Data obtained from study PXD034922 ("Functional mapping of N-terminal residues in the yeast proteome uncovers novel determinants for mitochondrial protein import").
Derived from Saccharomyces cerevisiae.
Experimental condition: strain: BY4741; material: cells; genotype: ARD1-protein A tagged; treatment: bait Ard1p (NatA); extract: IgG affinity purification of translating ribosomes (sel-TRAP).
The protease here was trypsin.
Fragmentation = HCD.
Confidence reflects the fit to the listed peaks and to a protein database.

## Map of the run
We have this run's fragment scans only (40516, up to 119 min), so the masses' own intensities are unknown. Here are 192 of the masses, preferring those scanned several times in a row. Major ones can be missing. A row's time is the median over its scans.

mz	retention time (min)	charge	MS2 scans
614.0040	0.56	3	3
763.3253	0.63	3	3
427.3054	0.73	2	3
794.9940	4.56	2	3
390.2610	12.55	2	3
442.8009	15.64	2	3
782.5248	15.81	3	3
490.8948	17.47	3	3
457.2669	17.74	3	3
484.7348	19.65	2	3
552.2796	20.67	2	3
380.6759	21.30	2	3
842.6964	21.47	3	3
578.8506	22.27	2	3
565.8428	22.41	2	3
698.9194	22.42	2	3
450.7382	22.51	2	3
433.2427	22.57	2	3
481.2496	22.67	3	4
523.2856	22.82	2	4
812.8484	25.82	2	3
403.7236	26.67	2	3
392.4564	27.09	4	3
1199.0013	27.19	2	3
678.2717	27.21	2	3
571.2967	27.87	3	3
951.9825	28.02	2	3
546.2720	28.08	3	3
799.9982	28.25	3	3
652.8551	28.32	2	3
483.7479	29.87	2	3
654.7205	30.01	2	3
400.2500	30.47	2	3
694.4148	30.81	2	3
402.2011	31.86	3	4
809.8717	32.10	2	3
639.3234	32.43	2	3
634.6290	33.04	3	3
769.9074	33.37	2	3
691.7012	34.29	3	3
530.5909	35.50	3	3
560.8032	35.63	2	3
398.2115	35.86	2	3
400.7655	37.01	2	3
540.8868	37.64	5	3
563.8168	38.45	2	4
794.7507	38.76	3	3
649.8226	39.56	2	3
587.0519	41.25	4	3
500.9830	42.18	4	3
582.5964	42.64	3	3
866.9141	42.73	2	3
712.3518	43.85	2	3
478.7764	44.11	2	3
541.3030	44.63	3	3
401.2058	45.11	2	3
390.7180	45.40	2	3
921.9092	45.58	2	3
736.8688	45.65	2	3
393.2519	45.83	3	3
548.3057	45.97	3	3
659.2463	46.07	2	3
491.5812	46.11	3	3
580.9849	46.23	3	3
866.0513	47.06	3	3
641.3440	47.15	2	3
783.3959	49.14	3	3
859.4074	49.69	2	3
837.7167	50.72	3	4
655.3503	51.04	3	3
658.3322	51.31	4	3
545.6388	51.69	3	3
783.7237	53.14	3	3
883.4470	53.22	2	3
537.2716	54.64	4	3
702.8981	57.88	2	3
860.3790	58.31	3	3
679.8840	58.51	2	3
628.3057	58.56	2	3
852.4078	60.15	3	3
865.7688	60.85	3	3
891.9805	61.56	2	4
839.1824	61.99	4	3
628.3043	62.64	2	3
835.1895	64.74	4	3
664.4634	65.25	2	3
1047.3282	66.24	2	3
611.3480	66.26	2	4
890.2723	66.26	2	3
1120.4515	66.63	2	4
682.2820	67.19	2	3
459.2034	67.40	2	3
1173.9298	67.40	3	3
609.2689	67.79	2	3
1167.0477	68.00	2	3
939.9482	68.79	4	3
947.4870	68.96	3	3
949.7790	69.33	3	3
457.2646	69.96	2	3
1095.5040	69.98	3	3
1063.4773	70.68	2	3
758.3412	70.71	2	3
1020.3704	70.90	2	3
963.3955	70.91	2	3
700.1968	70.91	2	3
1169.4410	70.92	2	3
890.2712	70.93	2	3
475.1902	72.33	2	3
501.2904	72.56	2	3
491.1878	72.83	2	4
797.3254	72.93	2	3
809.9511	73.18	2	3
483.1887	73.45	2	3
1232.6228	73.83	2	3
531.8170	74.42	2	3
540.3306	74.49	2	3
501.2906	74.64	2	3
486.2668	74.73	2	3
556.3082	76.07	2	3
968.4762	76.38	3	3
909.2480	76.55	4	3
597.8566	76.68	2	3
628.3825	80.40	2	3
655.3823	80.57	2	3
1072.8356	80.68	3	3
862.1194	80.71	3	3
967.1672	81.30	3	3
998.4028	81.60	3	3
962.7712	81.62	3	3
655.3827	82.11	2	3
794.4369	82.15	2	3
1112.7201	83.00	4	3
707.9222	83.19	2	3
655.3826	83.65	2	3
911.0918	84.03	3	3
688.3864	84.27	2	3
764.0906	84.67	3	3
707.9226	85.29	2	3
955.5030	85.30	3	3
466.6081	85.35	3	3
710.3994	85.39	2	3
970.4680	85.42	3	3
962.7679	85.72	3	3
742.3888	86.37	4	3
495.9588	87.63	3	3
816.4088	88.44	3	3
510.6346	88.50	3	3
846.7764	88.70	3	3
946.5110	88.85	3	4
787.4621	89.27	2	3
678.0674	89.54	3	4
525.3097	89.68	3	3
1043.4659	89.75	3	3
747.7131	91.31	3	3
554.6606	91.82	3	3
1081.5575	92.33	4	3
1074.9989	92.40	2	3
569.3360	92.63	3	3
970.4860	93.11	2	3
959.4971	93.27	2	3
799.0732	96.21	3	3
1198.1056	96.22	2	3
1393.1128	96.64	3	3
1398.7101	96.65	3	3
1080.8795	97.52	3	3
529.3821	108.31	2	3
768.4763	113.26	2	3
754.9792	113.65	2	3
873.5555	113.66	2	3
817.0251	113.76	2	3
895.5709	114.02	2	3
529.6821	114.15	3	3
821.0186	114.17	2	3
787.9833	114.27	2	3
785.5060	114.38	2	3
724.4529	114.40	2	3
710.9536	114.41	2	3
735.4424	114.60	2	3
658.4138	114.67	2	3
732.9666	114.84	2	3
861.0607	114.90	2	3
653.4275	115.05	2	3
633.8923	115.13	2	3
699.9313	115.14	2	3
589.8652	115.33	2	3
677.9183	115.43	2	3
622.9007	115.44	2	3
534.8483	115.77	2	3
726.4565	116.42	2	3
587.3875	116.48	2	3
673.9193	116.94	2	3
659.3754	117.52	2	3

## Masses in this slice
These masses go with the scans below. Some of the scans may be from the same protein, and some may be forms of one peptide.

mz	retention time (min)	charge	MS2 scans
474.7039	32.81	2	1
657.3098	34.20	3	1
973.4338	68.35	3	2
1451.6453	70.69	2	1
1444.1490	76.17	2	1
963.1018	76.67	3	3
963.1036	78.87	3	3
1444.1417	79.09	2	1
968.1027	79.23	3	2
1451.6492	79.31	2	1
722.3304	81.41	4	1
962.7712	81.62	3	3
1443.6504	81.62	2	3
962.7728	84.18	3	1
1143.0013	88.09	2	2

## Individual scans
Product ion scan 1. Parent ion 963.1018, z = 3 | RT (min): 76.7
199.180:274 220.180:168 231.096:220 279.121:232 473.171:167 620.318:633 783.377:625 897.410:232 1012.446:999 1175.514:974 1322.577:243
Peptide candidates:
#1 LIETSTPMEDFATEFYN[Deamidated]NYSMQVR: 0.75
#2 LIETSTPMEDFATEFYNN[Deamidated]YSMQVR: 0.15
The fragments leave the site open.
Protein: N-terminal acetyltransferase A complex subunit NAT1 (NAT1, P12945)
Ion assignments, assuming the first:
199.180 274 a2+
220.180 168 ?
231.096 220 int ET
279.121 232 ?
473.171 167 int PMED
620.318 633 y5+
783.377 625 y6+
897.410 232 y7+
1012.446 999 y8+
1175.514 974 y9+
1322.577 243 y10+

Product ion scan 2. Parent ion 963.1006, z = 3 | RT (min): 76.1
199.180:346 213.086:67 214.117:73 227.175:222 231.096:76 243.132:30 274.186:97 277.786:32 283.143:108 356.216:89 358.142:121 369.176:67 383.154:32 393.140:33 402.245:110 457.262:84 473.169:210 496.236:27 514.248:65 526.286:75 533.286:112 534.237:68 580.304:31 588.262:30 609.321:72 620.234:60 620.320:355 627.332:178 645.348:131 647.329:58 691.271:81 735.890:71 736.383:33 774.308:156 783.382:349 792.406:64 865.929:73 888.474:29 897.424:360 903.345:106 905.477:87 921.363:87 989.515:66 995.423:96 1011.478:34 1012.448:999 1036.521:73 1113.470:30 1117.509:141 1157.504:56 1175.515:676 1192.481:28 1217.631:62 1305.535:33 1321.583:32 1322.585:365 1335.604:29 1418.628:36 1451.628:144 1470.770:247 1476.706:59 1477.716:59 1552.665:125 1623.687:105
Peptide candidates:
#1 LIETSTPMEDFATEFYN[Deamidated]NYSMQVR: 0.99
Protein: N-terminal acetyltransferase A complex subunit NAT1 (NAT1, P12945)
Ion assignments:
199.180 346 a2+
213.086 67 int ET-H2O
214.117 73 ?
227.175 222 b2+
231.096 76 int ET
243.132 30 int IE
274.186 97 y2+
277.786 32 ?
283.143 108 ?
356.216 89 b3+
358.142 121 int PME
369.176 67 ?
383.154 32 ?
393.140 33 int YN[Deamidated]N
402.245 110 y3+
457.262 84 b4+
473.169 210 int PMED
496.236 27 ?
514.248 65 ?
526.286 75 b5-H2O+
533.286 112 y4+
534.237 68 ?
580.304 31 ?
588.262 30 y9++
609.321 72 ?
620.234 60 int PMEDF
620.320 355 y5+
627.332 178 b6-H2O+
645.348 131 b6+
647.329 58 ?
691.271 81 int PMEDFA
735.890 71 ?
736.383 33 ?
774.308 156 ?
783.382 349 y6+
792.406 64 ?
865.929 73 ?
888.474 29 ?
897.424 360 y7+
903.345 106 ?
905.477 87 ?
921.363 87 ?
989.515 66 ?
995.423 96 y8-NH3+
1011.478 34 ?
1012.448 999 y8+
1036.521 73 ?
1113.470 30 y18-NH3++
1117.509 141 b10+
1157.504 56 y9-H2O+
1175.515 676 y9+
1192.481 28 ?
1217.631 62 ?
1305.535 33 ?
1321.583 32 ?
1322.585 365 y10+
1335.604 29 b12+
1418.628 36 ?
1451.628 144 y11+
1470.770 247 ?
1476.706 59 ?
1477.716 59 ?
1552.665 125 y12+
1623.687 105 y13+

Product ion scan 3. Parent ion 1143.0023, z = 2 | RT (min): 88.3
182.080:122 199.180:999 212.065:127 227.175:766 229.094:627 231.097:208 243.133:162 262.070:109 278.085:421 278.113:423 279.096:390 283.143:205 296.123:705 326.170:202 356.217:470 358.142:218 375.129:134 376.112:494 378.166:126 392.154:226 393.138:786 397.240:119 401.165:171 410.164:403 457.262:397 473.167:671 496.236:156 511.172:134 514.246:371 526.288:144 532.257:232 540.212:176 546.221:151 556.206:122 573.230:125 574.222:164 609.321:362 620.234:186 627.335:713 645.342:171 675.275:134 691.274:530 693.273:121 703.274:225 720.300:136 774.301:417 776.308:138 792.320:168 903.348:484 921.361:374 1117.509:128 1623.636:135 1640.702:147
Against scan 2, this peptide measures about 602.29 Da lighter. Recurring here: that scan's b2+, b3+, b4+, b6+ and b10+. Shifted by that mass: that scan's y8+ to 410.164 (y3+ here), y9+ to 573.230 (y4+ here), y10+ to 720.300 (y5+ here).
Peptide candidates:
#1 LIETSTPMEDFATEFYNNY: 0.99
Protein: N-terminal acetyltransferase A complex subunit NAT1 (NAT1, P12945)
Ion assignments:
182.080 122 y1+
199.180 999 a2+
212.065 127 ?
227.175 766 b2+
229.094 627 int NN
231.097 208 int ET
243.133 162 int IE
262.070 109 ?
278.085 421 ?
278.113 423 y2-H2O+
279.096 390 y2-NH3+
283.143 205 ?
296.123 705 y2+
326.170 202 ?
356.217 470 b3+
358.142 218 int PME
375.129 134 ?
376.112 494 ?
378.166 126 int TEF
392.154 226 y3-H2O+
393.138 786 y3-NH3+
397.240 119 ?
401.165 171 ?
410.164 403 y3+
457.262 397 b4+
473.167 671 int PMED
496.236 156 ?
511.172 134 ?
514.246 371 ?
526.288 144 b5-H2O+
532.257 232 ?
540.212 176 ?
546.221 151 ?
556.206 122 y4-NH3+
573.230 125 y4+
574.222 164 ?
609.321 362 ?
620.234 186 int PMEDF
627.335 713 b6-H2O+
645.342 171 b6+
675.275 134 ?
691.274 530 int PMEDFA
693.273 121 ?
703.274 225 y5-NH3+
720.300 136 y5+
774.301 417 ?
776.308 138 ?
792.320 168 ?
903.348 484 ?
921.361 374 ?
1117.509 128 b10+
1623.636 135 y13-NH3+
1640.702 147 ?

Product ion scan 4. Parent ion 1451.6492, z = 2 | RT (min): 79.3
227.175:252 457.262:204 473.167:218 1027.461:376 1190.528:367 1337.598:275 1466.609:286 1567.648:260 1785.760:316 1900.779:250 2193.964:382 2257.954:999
Relative to scan 2, the neutral mass is about 15.00 Da heavier. Shared peaks include that scan's b2+ and b4+. Moved by the same mass: scan 2's y8+ to 1027.461, y9+ to 1190.528, y10+ to 1337.598, y11+ to 1466.609.
Peptide candidates:
#1 LIETSTPMEDFATEFYNNYSM[Oxidation]QVR: 0.90
Protein: N-terminal acetyltransferase A complex subunit NAT1 (NAT1, P12945)
Ion assignments:
227.175 252 b2+
457.262 204 b4+
473.167 218 int PMED
1027.461 376 y8+
1190.528 367 y9+
1337.598 275 y10+
1466.609 286 y11+
1567.648 260 ?
1785.760 316 y14+
1900.779 250 y15+
2193.964 382 y18-CH4SO+
2257.954 999 y18+

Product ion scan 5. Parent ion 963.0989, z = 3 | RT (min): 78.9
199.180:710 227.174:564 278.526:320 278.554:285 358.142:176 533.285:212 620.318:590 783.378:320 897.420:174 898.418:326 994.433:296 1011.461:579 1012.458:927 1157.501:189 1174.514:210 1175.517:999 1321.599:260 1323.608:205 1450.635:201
Peptide candidates: unknown

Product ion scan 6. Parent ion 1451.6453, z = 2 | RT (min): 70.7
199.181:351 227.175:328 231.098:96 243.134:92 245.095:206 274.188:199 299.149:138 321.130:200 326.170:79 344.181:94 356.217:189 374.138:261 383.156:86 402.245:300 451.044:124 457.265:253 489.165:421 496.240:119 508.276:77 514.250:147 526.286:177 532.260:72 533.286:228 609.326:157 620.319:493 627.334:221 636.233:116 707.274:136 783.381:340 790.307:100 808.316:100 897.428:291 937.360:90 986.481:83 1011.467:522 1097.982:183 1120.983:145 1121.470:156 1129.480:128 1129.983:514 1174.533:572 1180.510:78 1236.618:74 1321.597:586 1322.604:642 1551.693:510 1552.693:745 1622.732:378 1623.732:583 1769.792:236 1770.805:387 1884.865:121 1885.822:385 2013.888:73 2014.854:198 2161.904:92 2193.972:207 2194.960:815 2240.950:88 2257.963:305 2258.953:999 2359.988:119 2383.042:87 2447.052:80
The same precursor as scan 4, but 9 min earlier. A modification may sit on another residue here, which would move the fragments between the two sites. The peaks in common include scan 4's b2+, b4+ and y18+.
Peptide candidates:
#1 LIETSTPM[Oxidation]EDFATEFYNNYSMQVR: 0.98
Protein: N-terminal acetyltransferase A complex subunit NAT1 (NAT1, P12945)
Ion assignments:
199.181 351 a2+
227.175 328 b2+
231.098 96 int ET
243.134 92 int IE
245.095 206 int PM[Oxidation]
274.188 199 y2+
299.149 138 ?
321.130 200 ?
326.170 79 int IET-H2O
344.181 94 int IET
356.217 189 b3+
374.138 261 int PM[Oxidation]E
383.156 86 ?
402.245 300 y3+
451.044 124 ?
457.265 253 b4+
489.165 421 int PM[Oxidation]ED
496.240 119 ?
508.276 77 ?
514.250 147 ?
526.286 177 b5-H2O+
532.260 72 ?
533.286 228 y4+
609.326 157 ?
620.319 493 y5+
627.334 221 b6-H2O+
636.233 116 int PM[Oxidation]EDF
707.274 136 int PM[Oxidation]EDFA
783.381 340 y6+
790.307 100 ?
808.316 100 ?
897.428 291 y7+
937.360 90 ?
986.481 83 ?
1011.467 522 y8+
1097.982 183 ?
1120.983 145 ?
1121.470 156 ?
1129.480 128 y18++
1129.983 514 ?
1174.533 572 y9+
1180.510 78 ?
1236.618 74 ?
1321.597 586 y10+
1322.604 642 y10+ 13C
1551.693 510 y12+
1552.693 745 y12+ 13C
1622.732 378 y13+
1623.732 583 y13+ 13C
1769.792 236 y14+
1770.805 387 y14+ 13C
1884.865 121 ?
1885.822 385 ?
2013.888 73 ?
2014.854 198 ?
2161.904 92 ?
2193.972 207 ?
2194.960 815 ?
2240.950 88 ?
2257.963 305 y18+
2258.953 999 ?
2359.988 119 ?
2383.042 87 ?
2447.052 80 ?

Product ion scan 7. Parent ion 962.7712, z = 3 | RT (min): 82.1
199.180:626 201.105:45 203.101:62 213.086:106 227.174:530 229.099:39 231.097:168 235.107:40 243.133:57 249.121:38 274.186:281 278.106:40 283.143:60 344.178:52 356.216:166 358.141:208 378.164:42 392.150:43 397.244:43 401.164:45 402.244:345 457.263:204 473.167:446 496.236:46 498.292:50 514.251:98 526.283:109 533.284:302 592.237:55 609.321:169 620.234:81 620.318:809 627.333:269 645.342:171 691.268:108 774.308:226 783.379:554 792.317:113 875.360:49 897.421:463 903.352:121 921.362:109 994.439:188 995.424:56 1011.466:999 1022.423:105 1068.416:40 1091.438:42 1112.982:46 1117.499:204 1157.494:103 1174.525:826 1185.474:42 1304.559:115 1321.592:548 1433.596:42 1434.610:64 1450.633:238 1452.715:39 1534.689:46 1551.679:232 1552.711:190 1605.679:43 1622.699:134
Compared with scan 2, the neutral mass is about 0.99 Da lighter. The peaks in common include scan 2's b6+, b10+, y2+, y3+, y4+, y5+, y6+ and y7+. Shifted by that mass: that scan's y8+ to 1011.466, y9+ to 1174.525, y10+ to 1321.592, y11+ to 1450.633, y12+ to 1551.679.
Peptide candidates:
#1 LIETSTPMEDFATEFYNNYSMQVR: 0.99
Protein: N-terminal acetyltransferase A complex subunit NAT1 (NAT1, P12945)
Ion assignments:
199.180 626 a2+
201.105 45 int PM-CO
203.101 62 int ET-CO
213.086 106 int ET-H2O
227.174 530 b2+
229.099 39 int PM
231.097 168 int ET
235.107 40 ?
243.133 57 int IE
249.121 38 ?
274.186 281 y2+
278.106 40 ?
283.143 60 ?
344.178 52 int IET
356.216 166 b3+
358.141 208 int PME
378.164 42 int TEF
392.150 43 ?
397.244 43 ?
401.164 45 ?
402.244 345 y3+
457.263 204 b4+
473.167 446 int PMED
496.236 46 ?
498.292 50 ?
514.251 98 ?
526.283 109 b5-H2O+
533.284 302 y4+
592.237 55 ?
609.321 169 ?
620.234 81 int PMEDF
620.318 809 y5+
627.333 269 b6-H2O+
645.342 171 b6+
691.268 108 int PMEDFA
774.308 226 ?
783.379 554 y6+
792.317 113 ?
875.360 49 ?
897.421 463 y7+
903.352 121 ?
921.362 109 ?
994.439 188 y8-NH3+
995.424 56 ?
1011.466 999 y8+
1022.423 105 ?
1068.416 40 ?
1091.438 42 ?
1112.982 46 ?
1117.499 204 b10+
1157.494 103 y9-NH3+
1174.525 826 y9+
1185.474 42 ?
1304.559 115 y10-NH3+
1321.592 548 y10+
1433.596 42 y11-NH3+
1434.610 64 y11-NH3+ 13C
1450.633 238 y11+
1452.715 39 ?
1534.689 46 ?
1551.679 232 y12+
1552.711 190 ?
1605.679 43 y13-NH3+
1622.699 134 ?

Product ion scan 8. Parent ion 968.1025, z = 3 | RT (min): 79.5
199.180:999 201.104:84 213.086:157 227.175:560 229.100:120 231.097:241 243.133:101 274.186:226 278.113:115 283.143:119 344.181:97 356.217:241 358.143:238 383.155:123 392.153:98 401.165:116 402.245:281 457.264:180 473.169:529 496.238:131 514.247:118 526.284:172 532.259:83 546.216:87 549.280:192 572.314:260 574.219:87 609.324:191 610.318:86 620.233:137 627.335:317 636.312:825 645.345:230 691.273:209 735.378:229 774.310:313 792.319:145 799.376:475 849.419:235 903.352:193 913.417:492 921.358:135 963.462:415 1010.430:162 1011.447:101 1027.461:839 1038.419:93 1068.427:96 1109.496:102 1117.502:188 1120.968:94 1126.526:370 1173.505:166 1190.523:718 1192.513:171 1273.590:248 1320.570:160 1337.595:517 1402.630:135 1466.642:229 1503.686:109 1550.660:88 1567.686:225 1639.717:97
The same neutral mass as scan 4, at another charge and at about the same time. Recurring here: scan 4's b2+, b4+, y8+, y9+, y10+ and y11+.
Peptide candidates:
#1 LIETSTPMEDFATEFYNNYSM[Oxidation]QVR: 0.99
Protein: N-terminal acetyltransferase A complex subunit NAT1 (NAT1, P12945)
Ion assignments:
199.180 999 a2+
201.104 84 int PM-CO
213.086 157 int ET-H2O
227.175 560 b2+
229.100 120 int PM
231.097 241 int ET
243.133 101 int IE
274.186 226 y2+
278.113 115 int YN
283.143 119 ?
344.181 97 int IET
356.217 241 b3+
358.143 238 int PME
383.155 123 ?
392.153 98 int YNN
401.165 116 ?
402.245 281 y3+
457.264 180 b4+
473.169 529 int PMED
496.238 131 ?
514.247 118 ?
526.284 172 b5-H2O+
532.259 83 y4-NH3+
546.216 87 ?
549.280 192 y4+
572.314 260 y5-CH4SO+
574.219 87 ?
609.324 191 ?
610.318 86 ?
620.233 137 int PMEDF
627.335 317 b6-H2O+
636.312 825 y5+
645.345 230 b6+
691.273 209 int PMEDFA
735.378 229 y6-CH4SO+
774.310 313 ?
792.319 145 ?
799.376 475 y6+
849.419 235 y7-CH4SO+
903.352 193 ?
913.417 492 y7+
921.358 135 ?
963.462 415 y8-CH4SO+
1010.430 162 y8-NH3+
1011.447 101 ?
1027.461 839 y8+
1038.419 93 ?
1068.427 96 ?
1109.496 102 ?
1117.502 188 b10+
1120.968 94 y18-NH3++
1126.526 370 y9-CH4SO+
1173.505 166 y9-NH3+
1190.523 718 y9+
1192.513 171 ?
1273.590 248 y10-CH4SO+
1320.570 160 y10-NH3+
1337.595 517 y10+
1402.630 135 y11-CH4SO+
1466.642 229 y11+
1503.686 109 y12-CH4SO+
1550.660 88 y12-NH3+
1567.686 225 y12+
1639.717 97 ?

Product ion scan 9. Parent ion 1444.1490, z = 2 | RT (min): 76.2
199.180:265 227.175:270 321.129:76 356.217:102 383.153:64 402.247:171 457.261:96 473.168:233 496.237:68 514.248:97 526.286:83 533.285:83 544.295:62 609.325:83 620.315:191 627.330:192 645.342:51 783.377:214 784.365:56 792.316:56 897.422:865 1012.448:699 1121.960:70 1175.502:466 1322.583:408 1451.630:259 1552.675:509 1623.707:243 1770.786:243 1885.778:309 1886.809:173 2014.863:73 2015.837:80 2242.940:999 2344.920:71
The same neutral mass as scan 2, at another charge and at about the same time. The peaks in common include that scan's y6+, y7+, y8+, y9+, y10+, y11+, y12+ and y13+.
Peptide candidates:
#1 LIETSTPMEDFATEFYN[Deamidated]NYSMQVR: 0.95
Protein: N-terminal acetyltransferase A complex subunit NAT1 (NAT1, P12945)
Ion assignments:
199.180 265 a2+
227.175 270 b2+
321.129 76 ?
356.217 102 b3+
383.153 64 ?
402.247 171 y3+
457.261 96 b4+
473.168 233 int PMED
496.237 68 ?
514.248 97 ?
526.286 83 b5-H2O+
533.285 83 y4+
544.295 62 b5+
609.325 83 ?
620.315 191 y5+
627.330 192 b6-H2O+
645.342 51 b6+
783.377 214 y6+
784.365 56 ?
792.316 56 ?
897.422 865 y7+
1012.448 699 y8+
1121.960 70 y18++
1175.502 466 y9+
1322.583 408 y10+
1451.630 259 y11+
1552.675 509 y12+
1623.707 243 y13+
1770.786 243 y14+
1885.778 309 y15+
1886.809 173 ?
2014.863 73 y16+
2015.837 80 ?
2242.940 999 y18+
2344.920 71 ?

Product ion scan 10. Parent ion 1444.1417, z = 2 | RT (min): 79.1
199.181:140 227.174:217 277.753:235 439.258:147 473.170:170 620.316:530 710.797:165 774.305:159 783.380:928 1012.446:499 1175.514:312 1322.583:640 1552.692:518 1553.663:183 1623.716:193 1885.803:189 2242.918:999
Same neutral mass as scan 2, in a different charge state, but 3 min later. A modification may sit on another residue here, which would move the fragments between the two sites. Shared peaks include scan 2's b2+, y5+, y6+, y8+, y9+, y10+, y12+ and y13+.
Peptide candidates:
#1 LIETSTPMEDFATEFYNN[Deamidated]YSMQVR: 0.80
#2 LIETSTPMEDFATEFYN[Deamidated]NYSMQVR: 0.05
The fragments leave the site open.
Protein: N-terminal acetyltransferase A complex subunit NAT1 (NAT1, P12945)
Ion assignments, assuming the first:
199.181 140 a2+
227.174 217 b2+
277.753 235 ?
439.258 147 b4-H2O+
473.170 170 int PMED
620.316 530 y5+
710.797 165 ?
774.305 159 ?
783.380 928 y6+
1012.446 499 y8+
1175.514 312 y9+
1322.583 640 y10+
1552.692 518 y12+
1553.663 183 ?
1623.716 193 y13+
1885.803 189 y15+
2242.918 999 y18+

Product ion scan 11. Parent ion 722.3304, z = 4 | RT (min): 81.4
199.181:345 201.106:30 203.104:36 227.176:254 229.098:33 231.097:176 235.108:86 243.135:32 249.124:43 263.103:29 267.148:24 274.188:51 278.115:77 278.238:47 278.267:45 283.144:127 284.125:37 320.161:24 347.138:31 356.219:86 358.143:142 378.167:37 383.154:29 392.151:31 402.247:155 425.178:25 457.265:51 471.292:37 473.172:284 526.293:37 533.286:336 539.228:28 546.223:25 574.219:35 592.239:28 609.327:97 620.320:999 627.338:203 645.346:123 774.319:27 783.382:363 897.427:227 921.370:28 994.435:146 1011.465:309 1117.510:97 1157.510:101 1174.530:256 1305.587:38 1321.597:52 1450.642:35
The same neutral mass as scan 7, at another charge. Recurring here: that scan's y4+, y5+, y6+, y7+, y8+, y9+, y10+ and y11+.
Peptide candidates:
#1 LIETSTPMEDFATEFYNNYSMQVR: 0.99
Protein: N-terminal acetyltransferase A complex subunit NAT1 (NAT1, P12945)
Ion assignments:
199.181 345 a2+
201.106 30 ?
203.104 36 int ET-CO
227.176 254 b2+
229.098 33 ?
231.097 176 int ET
235.108 86 int DF-CO
243.135 32 int IE
249.124 43 ?
263.103 29 int DF
267.148 24 y4++
274.188 51 y2+
278.115 77 int YN
278.238 47 ?
278.267 45 ?
283.144 127 ?
284.125 37 ?
320.161 24 int FAT
347.138 31 int SMQ
356.219 86 b3+
358.143 142 int PME
378.167 37 int TEF
383.154 29 ?
392.151 31 ?
402.247 155 y3+
425.178 25 ?
457.265 51 b4+
471.292 37 ?
473.172 284 int PMED
526.293 37 b5-H2O+
533.286 336 y4+
539.228 28 int FYNN
546.223 25 ?
574.219 35 ?
592.239 28 ?
609.327 97 ?
620.320 999 y5+
627.338 203 b6-H2O+
645.346 123 b6+
774.319 27 ?
783.382 363 y6+
897.427 227 y7+
921.370 28 ?
994.435 146 y8-NH3+
1011.465 309 y8+
1117.510 97 b10+
1157.510 101 y9-NH3+
1174.530 256 y9+
1305.587 38 ?
1321.597 52 y10+
1450.642 35 y11+

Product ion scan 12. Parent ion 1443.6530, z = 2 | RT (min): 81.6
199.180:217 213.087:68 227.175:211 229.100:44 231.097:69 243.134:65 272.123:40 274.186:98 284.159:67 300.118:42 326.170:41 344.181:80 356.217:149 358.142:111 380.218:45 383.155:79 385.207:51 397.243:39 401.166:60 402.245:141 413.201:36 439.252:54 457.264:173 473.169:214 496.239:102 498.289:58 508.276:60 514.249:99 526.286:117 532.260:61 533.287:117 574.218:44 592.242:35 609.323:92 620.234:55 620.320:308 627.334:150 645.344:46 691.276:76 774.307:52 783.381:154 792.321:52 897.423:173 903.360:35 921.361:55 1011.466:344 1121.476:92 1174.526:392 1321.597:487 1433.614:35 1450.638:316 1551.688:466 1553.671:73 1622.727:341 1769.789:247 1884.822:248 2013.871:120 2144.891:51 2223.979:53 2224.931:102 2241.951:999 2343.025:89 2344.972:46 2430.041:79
Same neutral mass as scan 7, at another charge. Shared peaks include scan 7's y5+, y6+, y7+, y8+, y9+, y10+, y11+ and y12+.
Peptide candidates:
#1 LIETSTPMEDFATEFYNNYSMQVR: 0.99
Protein: N-terminal acetyltransferase A complex subunit NAT1 (NAT1, P12945)
Ion assignments:
199.180 217 a2+
213.087 68 int ET-H2O
227.175 211 b2+
229.100 44 int PM
231.097 69 int ET
243.134 65 int IE
272.123 40 ?
274.186 98 y2+
284.159 67 ?
300.118 42 ?
326.170 41 int IET-H2O
344.181 80 int IET
356.217 149 b3+
358.142 111 int PME
380.218 45 ?
383.155 79 ?
385.207 51 ?
397.243 39 ?
401.166 60 ?
402.245 141 y3+
413.201 36 ?
439.252 54 b4-H2O+
457.264 173 b4+
473.169 214 int PMED
496.239 102 ?
498.289 58 ?
508.276 60 ?
514.249 99 ?
526.286 117 b5-H2O+
532.260 61 ?
533.287 117 y4+
574.218 44 ?
592.242 35 ?
609.323 92 ?
620.234 55 int PMEDF
620.320 308 y5+
627.334 150 b6-H2O+
645.344 46 b6+
691.276 76 int PMEDFA
774.307 52 ?
783.381 154 y6+
792.321 52 ?
897.423 173 y7+
903.360 35 ?
921.361 55 ?
1011.466 344 y8+
1121.476 92 y18++
1174.526 392 y9+
1321.597 487 y10+
1433.614 35 y11-NH3+
1450.638 316 y11+
1551.688 466 y12+
1553.671 73 ?
1622.727 341 y13+
1769.789 247 y14+
1884.822 248 y15+
2013.871 120 y16+
2144.891 51 y17+
2223.979 53 ?
2224.931 102 y18-NH3+
2241.951 999 y18+
2343.025 89 ?
2344.972 46 ?
2430.041 79 y20+

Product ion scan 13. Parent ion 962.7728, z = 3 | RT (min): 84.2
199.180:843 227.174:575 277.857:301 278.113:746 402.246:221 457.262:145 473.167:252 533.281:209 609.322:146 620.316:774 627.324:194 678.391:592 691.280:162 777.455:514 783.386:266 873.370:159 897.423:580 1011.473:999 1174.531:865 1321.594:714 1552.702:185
The same neutral mass as scan 11, at another charge, but 3 min later. Recurring here: scan 11's y3+, y4+, y5+, y6+, y7+, y8+, y9+ and y10+.
Peptide candidates:
#1 LIETSTPMEDFATEFYNNYSMQVR: 0.90
Protein: N-terminal acetyltransferase A complex subunit NAT1 (NAT1, P12945)
Ion assignments:
199.180 843 a2+
227.174 575 b2+
277.857 301 ?
278.113 746 int YN
402.246 221 y3+
457.262 145 b4+
473.167 252 int PMED
533.281 209 y4+
609.322 146 ?
620.316 774 y5+
627.324 194 b6-H2O+
678.391 592 ?
691.280 162 ?
777.455 514 ?
783.386 266 y6+
873.370 159 ?
897.423 580 y7+
1011.473 999 y8+
1174.531 865 y9+
1321.594 714 y10+
1552.702 185 ?

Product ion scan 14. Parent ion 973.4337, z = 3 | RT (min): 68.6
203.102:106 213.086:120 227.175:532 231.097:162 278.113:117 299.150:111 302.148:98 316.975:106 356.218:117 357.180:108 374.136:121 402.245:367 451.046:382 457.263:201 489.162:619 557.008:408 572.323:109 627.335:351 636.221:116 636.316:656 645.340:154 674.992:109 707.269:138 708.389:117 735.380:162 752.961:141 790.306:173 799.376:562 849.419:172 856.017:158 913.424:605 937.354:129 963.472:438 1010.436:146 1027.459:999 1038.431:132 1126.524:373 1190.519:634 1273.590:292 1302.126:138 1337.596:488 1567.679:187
Against scan 8, the neutral mass is about 15.99 Da heavier. Shared peaks include that scan's y3+, y5+, y6+, y7+, y8+, y9+, y10+ and y12+.
Peptide candidates:
#1 LIETSTPM[Oxidation]EDFATEFYNNYSM[Oxidation]QVR: 0.98
Protein: N-terminal acetyltransferase A complex subunit NAT1 (NAT1, P12945)
Ion assignments:
203.102 106 int ET-CO
213.086 120 int ET-H2O
227.175 532 b2+
231.097 162 int ET
278.113 117 int YN
299.150 111 ?
302.148 98 ?
316.975 106 ?
356.218 117 b3+
357.180 108 ?
374.136 121 int PM[Oxidation]E
402.245 367 y3+
451.046 382 ?
457.263 201 b4+
489.162 619 int PM[Oxidation]ED
557.008 408 ?
572.323 109 ?
627.335 351 b6-H2O+
636.221 116 ?
636.316 656 y5+
645.340 154 b6+
674.992 109 ?
707.269 138 int PM[Oxidation]EDFA
708.389 117 ?
735.380 162 y6-CH4SO+
752.961 141 ?
790.306 173 ?
799.376 562 y6+
849.419 172 y7-CH4SO+
856.017 158 ?
913.424 605 y7+
937.354 129 ?
963.472 438 ?
1010.436 146 y8-NH3+
1027.459 999 y8+
1038.431 132 ?
1126.524 373 y9-CH4SO+
1190.519 634 y9+
1273.590 292 y10-CH4SO+
1302.126 138 ?
1337.596 488 y10+
1567.679 187 y12+

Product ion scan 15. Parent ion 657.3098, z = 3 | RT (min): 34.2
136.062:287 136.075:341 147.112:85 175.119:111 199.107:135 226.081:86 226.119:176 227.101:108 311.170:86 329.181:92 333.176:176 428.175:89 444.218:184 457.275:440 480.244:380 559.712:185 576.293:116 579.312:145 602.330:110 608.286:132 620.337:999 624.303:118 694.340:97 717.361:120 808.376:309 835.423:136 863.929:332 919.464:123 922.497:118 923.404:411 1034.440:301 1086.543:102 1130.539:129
Peptide candidates:
#1 KSVAAYPSDQDNDVFGEK: 0.99
Protein: N-terminal acetyltransferase A complex subunit NAT1 (NAT1, P12945)
Ion assignments:
136.062 287 ?
136.075 341 Y immonium
147.112 85 y1+
175.119 111 ?
199.107 135 b2-NH3+
226.081 86 ?
226.119 176 ?
227.101 108 ?
311.170 86 ?
329.181 92 int SVAA
333.176 176 y3+
428.175 89 int PSDQ
444.218 184 ?
457.275 440 b5+
480.244 380 y4+
559.712 185 ?
576.293 116 ?
579.312 145 y5+
602.330 110 b6-H2O+
608.286 132 ?
620.337 999 b6+
624.303 118 ?
694.340 97 y6+
717.361 120 ?
808.376 309 y7+
835.423 136 ?
863.929 332 ?
919.464 123 ?
922.497 118 ?
923.404 411 y8+
1034.440 301 y9-NH3+
1086.543 102 ?
1130.539 129 ?

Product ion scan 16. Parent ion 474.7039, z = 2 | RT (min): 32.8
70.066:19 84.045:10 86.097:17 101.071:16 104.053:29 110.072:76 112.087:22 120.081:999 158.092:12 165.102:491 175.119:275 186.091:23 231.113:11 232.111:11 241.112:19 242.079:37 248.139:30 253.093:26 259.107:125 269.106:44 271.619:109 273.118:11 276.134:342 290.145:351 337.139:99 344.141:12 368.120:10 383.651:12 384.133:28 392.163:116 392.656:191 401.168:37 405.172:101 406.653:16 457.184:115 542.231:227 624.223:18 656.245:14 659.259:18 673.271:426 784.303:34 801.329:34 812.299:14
Peptide candidates:
#1 FQMHDDR: 0.99
Protein: N-terminal acetyltransferase A complex subunit NAT1 (NAT1, P12945)
Ion assignments:
70.066 19 ?
84.045 10 Q-NH3 immonium
86.097 17 ?
101.071 16 Q immonium
104.053 29 M immonium
110.072 76 H immonium
112.087 22 R-NH3 immonium
120.081 999 F immonium
158.092 12 y1-NH3+
165.102 491 ?
175.119 275 y1+
186.091 23 ?
231.113 11 ?
232.111 11 ?
241.112 19 int MH-CO
242.079 37 ?
248.139 30 a2+
253.093 26 int HD
259.107 125 b2-NH3+
269.106 44 int MH
271.619 109 y4++
273.118 11 y2-NH3+
276.134 342 b2+
290.145 351 y2+
337.139 99 y5++
344.141 12 ?
368.120 10 int HDD
383.651 12 ?
384.133 28 int MHD
392.163 116 y6-H2O++
392.656 191 y6-NH3++
401.168 37 y6++
405.172 101 y3+
406.653 16 ?
457.184 115 ?
542.231 227 y4+
624.223 18 ?
656.245 14 y5-NH3+
659.259 18 b5+
673.271 426 y5+
784.303 34 y6-NH3+
801.329 34 y6+
812.299 14 ?

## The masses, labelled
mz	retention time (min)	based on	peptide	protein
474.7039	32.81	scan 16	FQMHDDR	NAT1
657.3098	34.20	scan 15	KSVAAYPSDQDNDVFGEK	NAT1
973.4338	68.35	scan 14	LIETSTPM[Oxidation]EDFATEFYNNYSM[Oxidation]QVR	NAT1
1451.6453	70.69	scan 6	LIETSTPM[Oxidation]EDFATEFYNNYSMQVR	NAT1
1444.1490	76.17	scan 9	LIETSTPMEDFATEFYN[Deamidated]NYSMQVR	NAT1
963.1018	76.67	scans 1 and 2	LIETSTPMEDFATEFYN[Deamidated]NYSMQVR	NAT1
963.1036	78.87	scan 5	no label	-
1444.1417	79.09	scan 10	LIETSTPMEDFATEFYNN[Deamidated]YSMQVR (site uncertain)	NAT1
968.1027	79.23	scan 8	LIETSTPMEDFATEFYNNYSM[Oxidation]QVR	NAT1
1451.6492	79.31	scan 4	LIETSTPMEDFATEFYNNYSM[Oxidation]QVR	NAT1
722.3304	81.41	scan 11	LIETSTPMEDFATEFYNNYSMQVR	NAT1
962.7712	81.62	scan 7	LIETSTPMEDFATEFYNNYSMQVR	NAT1
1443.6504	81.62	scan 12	LIETSTPMEDFATEFYNNYSMQVR	NAT1
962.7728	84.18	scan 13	LIETSTPMEDFATEFYNNYSMQVR	NAT1
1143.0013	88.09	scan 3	LIETSTPMEDFATEFYNNY	NAT1

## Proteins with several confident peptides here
- Scans 1, 2, 3, 4, 6, 7, 8, 9, 10, 11, 12, 13, 14, 15 and 16: 4 peptides of N-terminal acetyltransferase A complex subunit NAT1 (NAT1, P12945). These scans cover residues 616-622 and 667-708 of its 854 residues.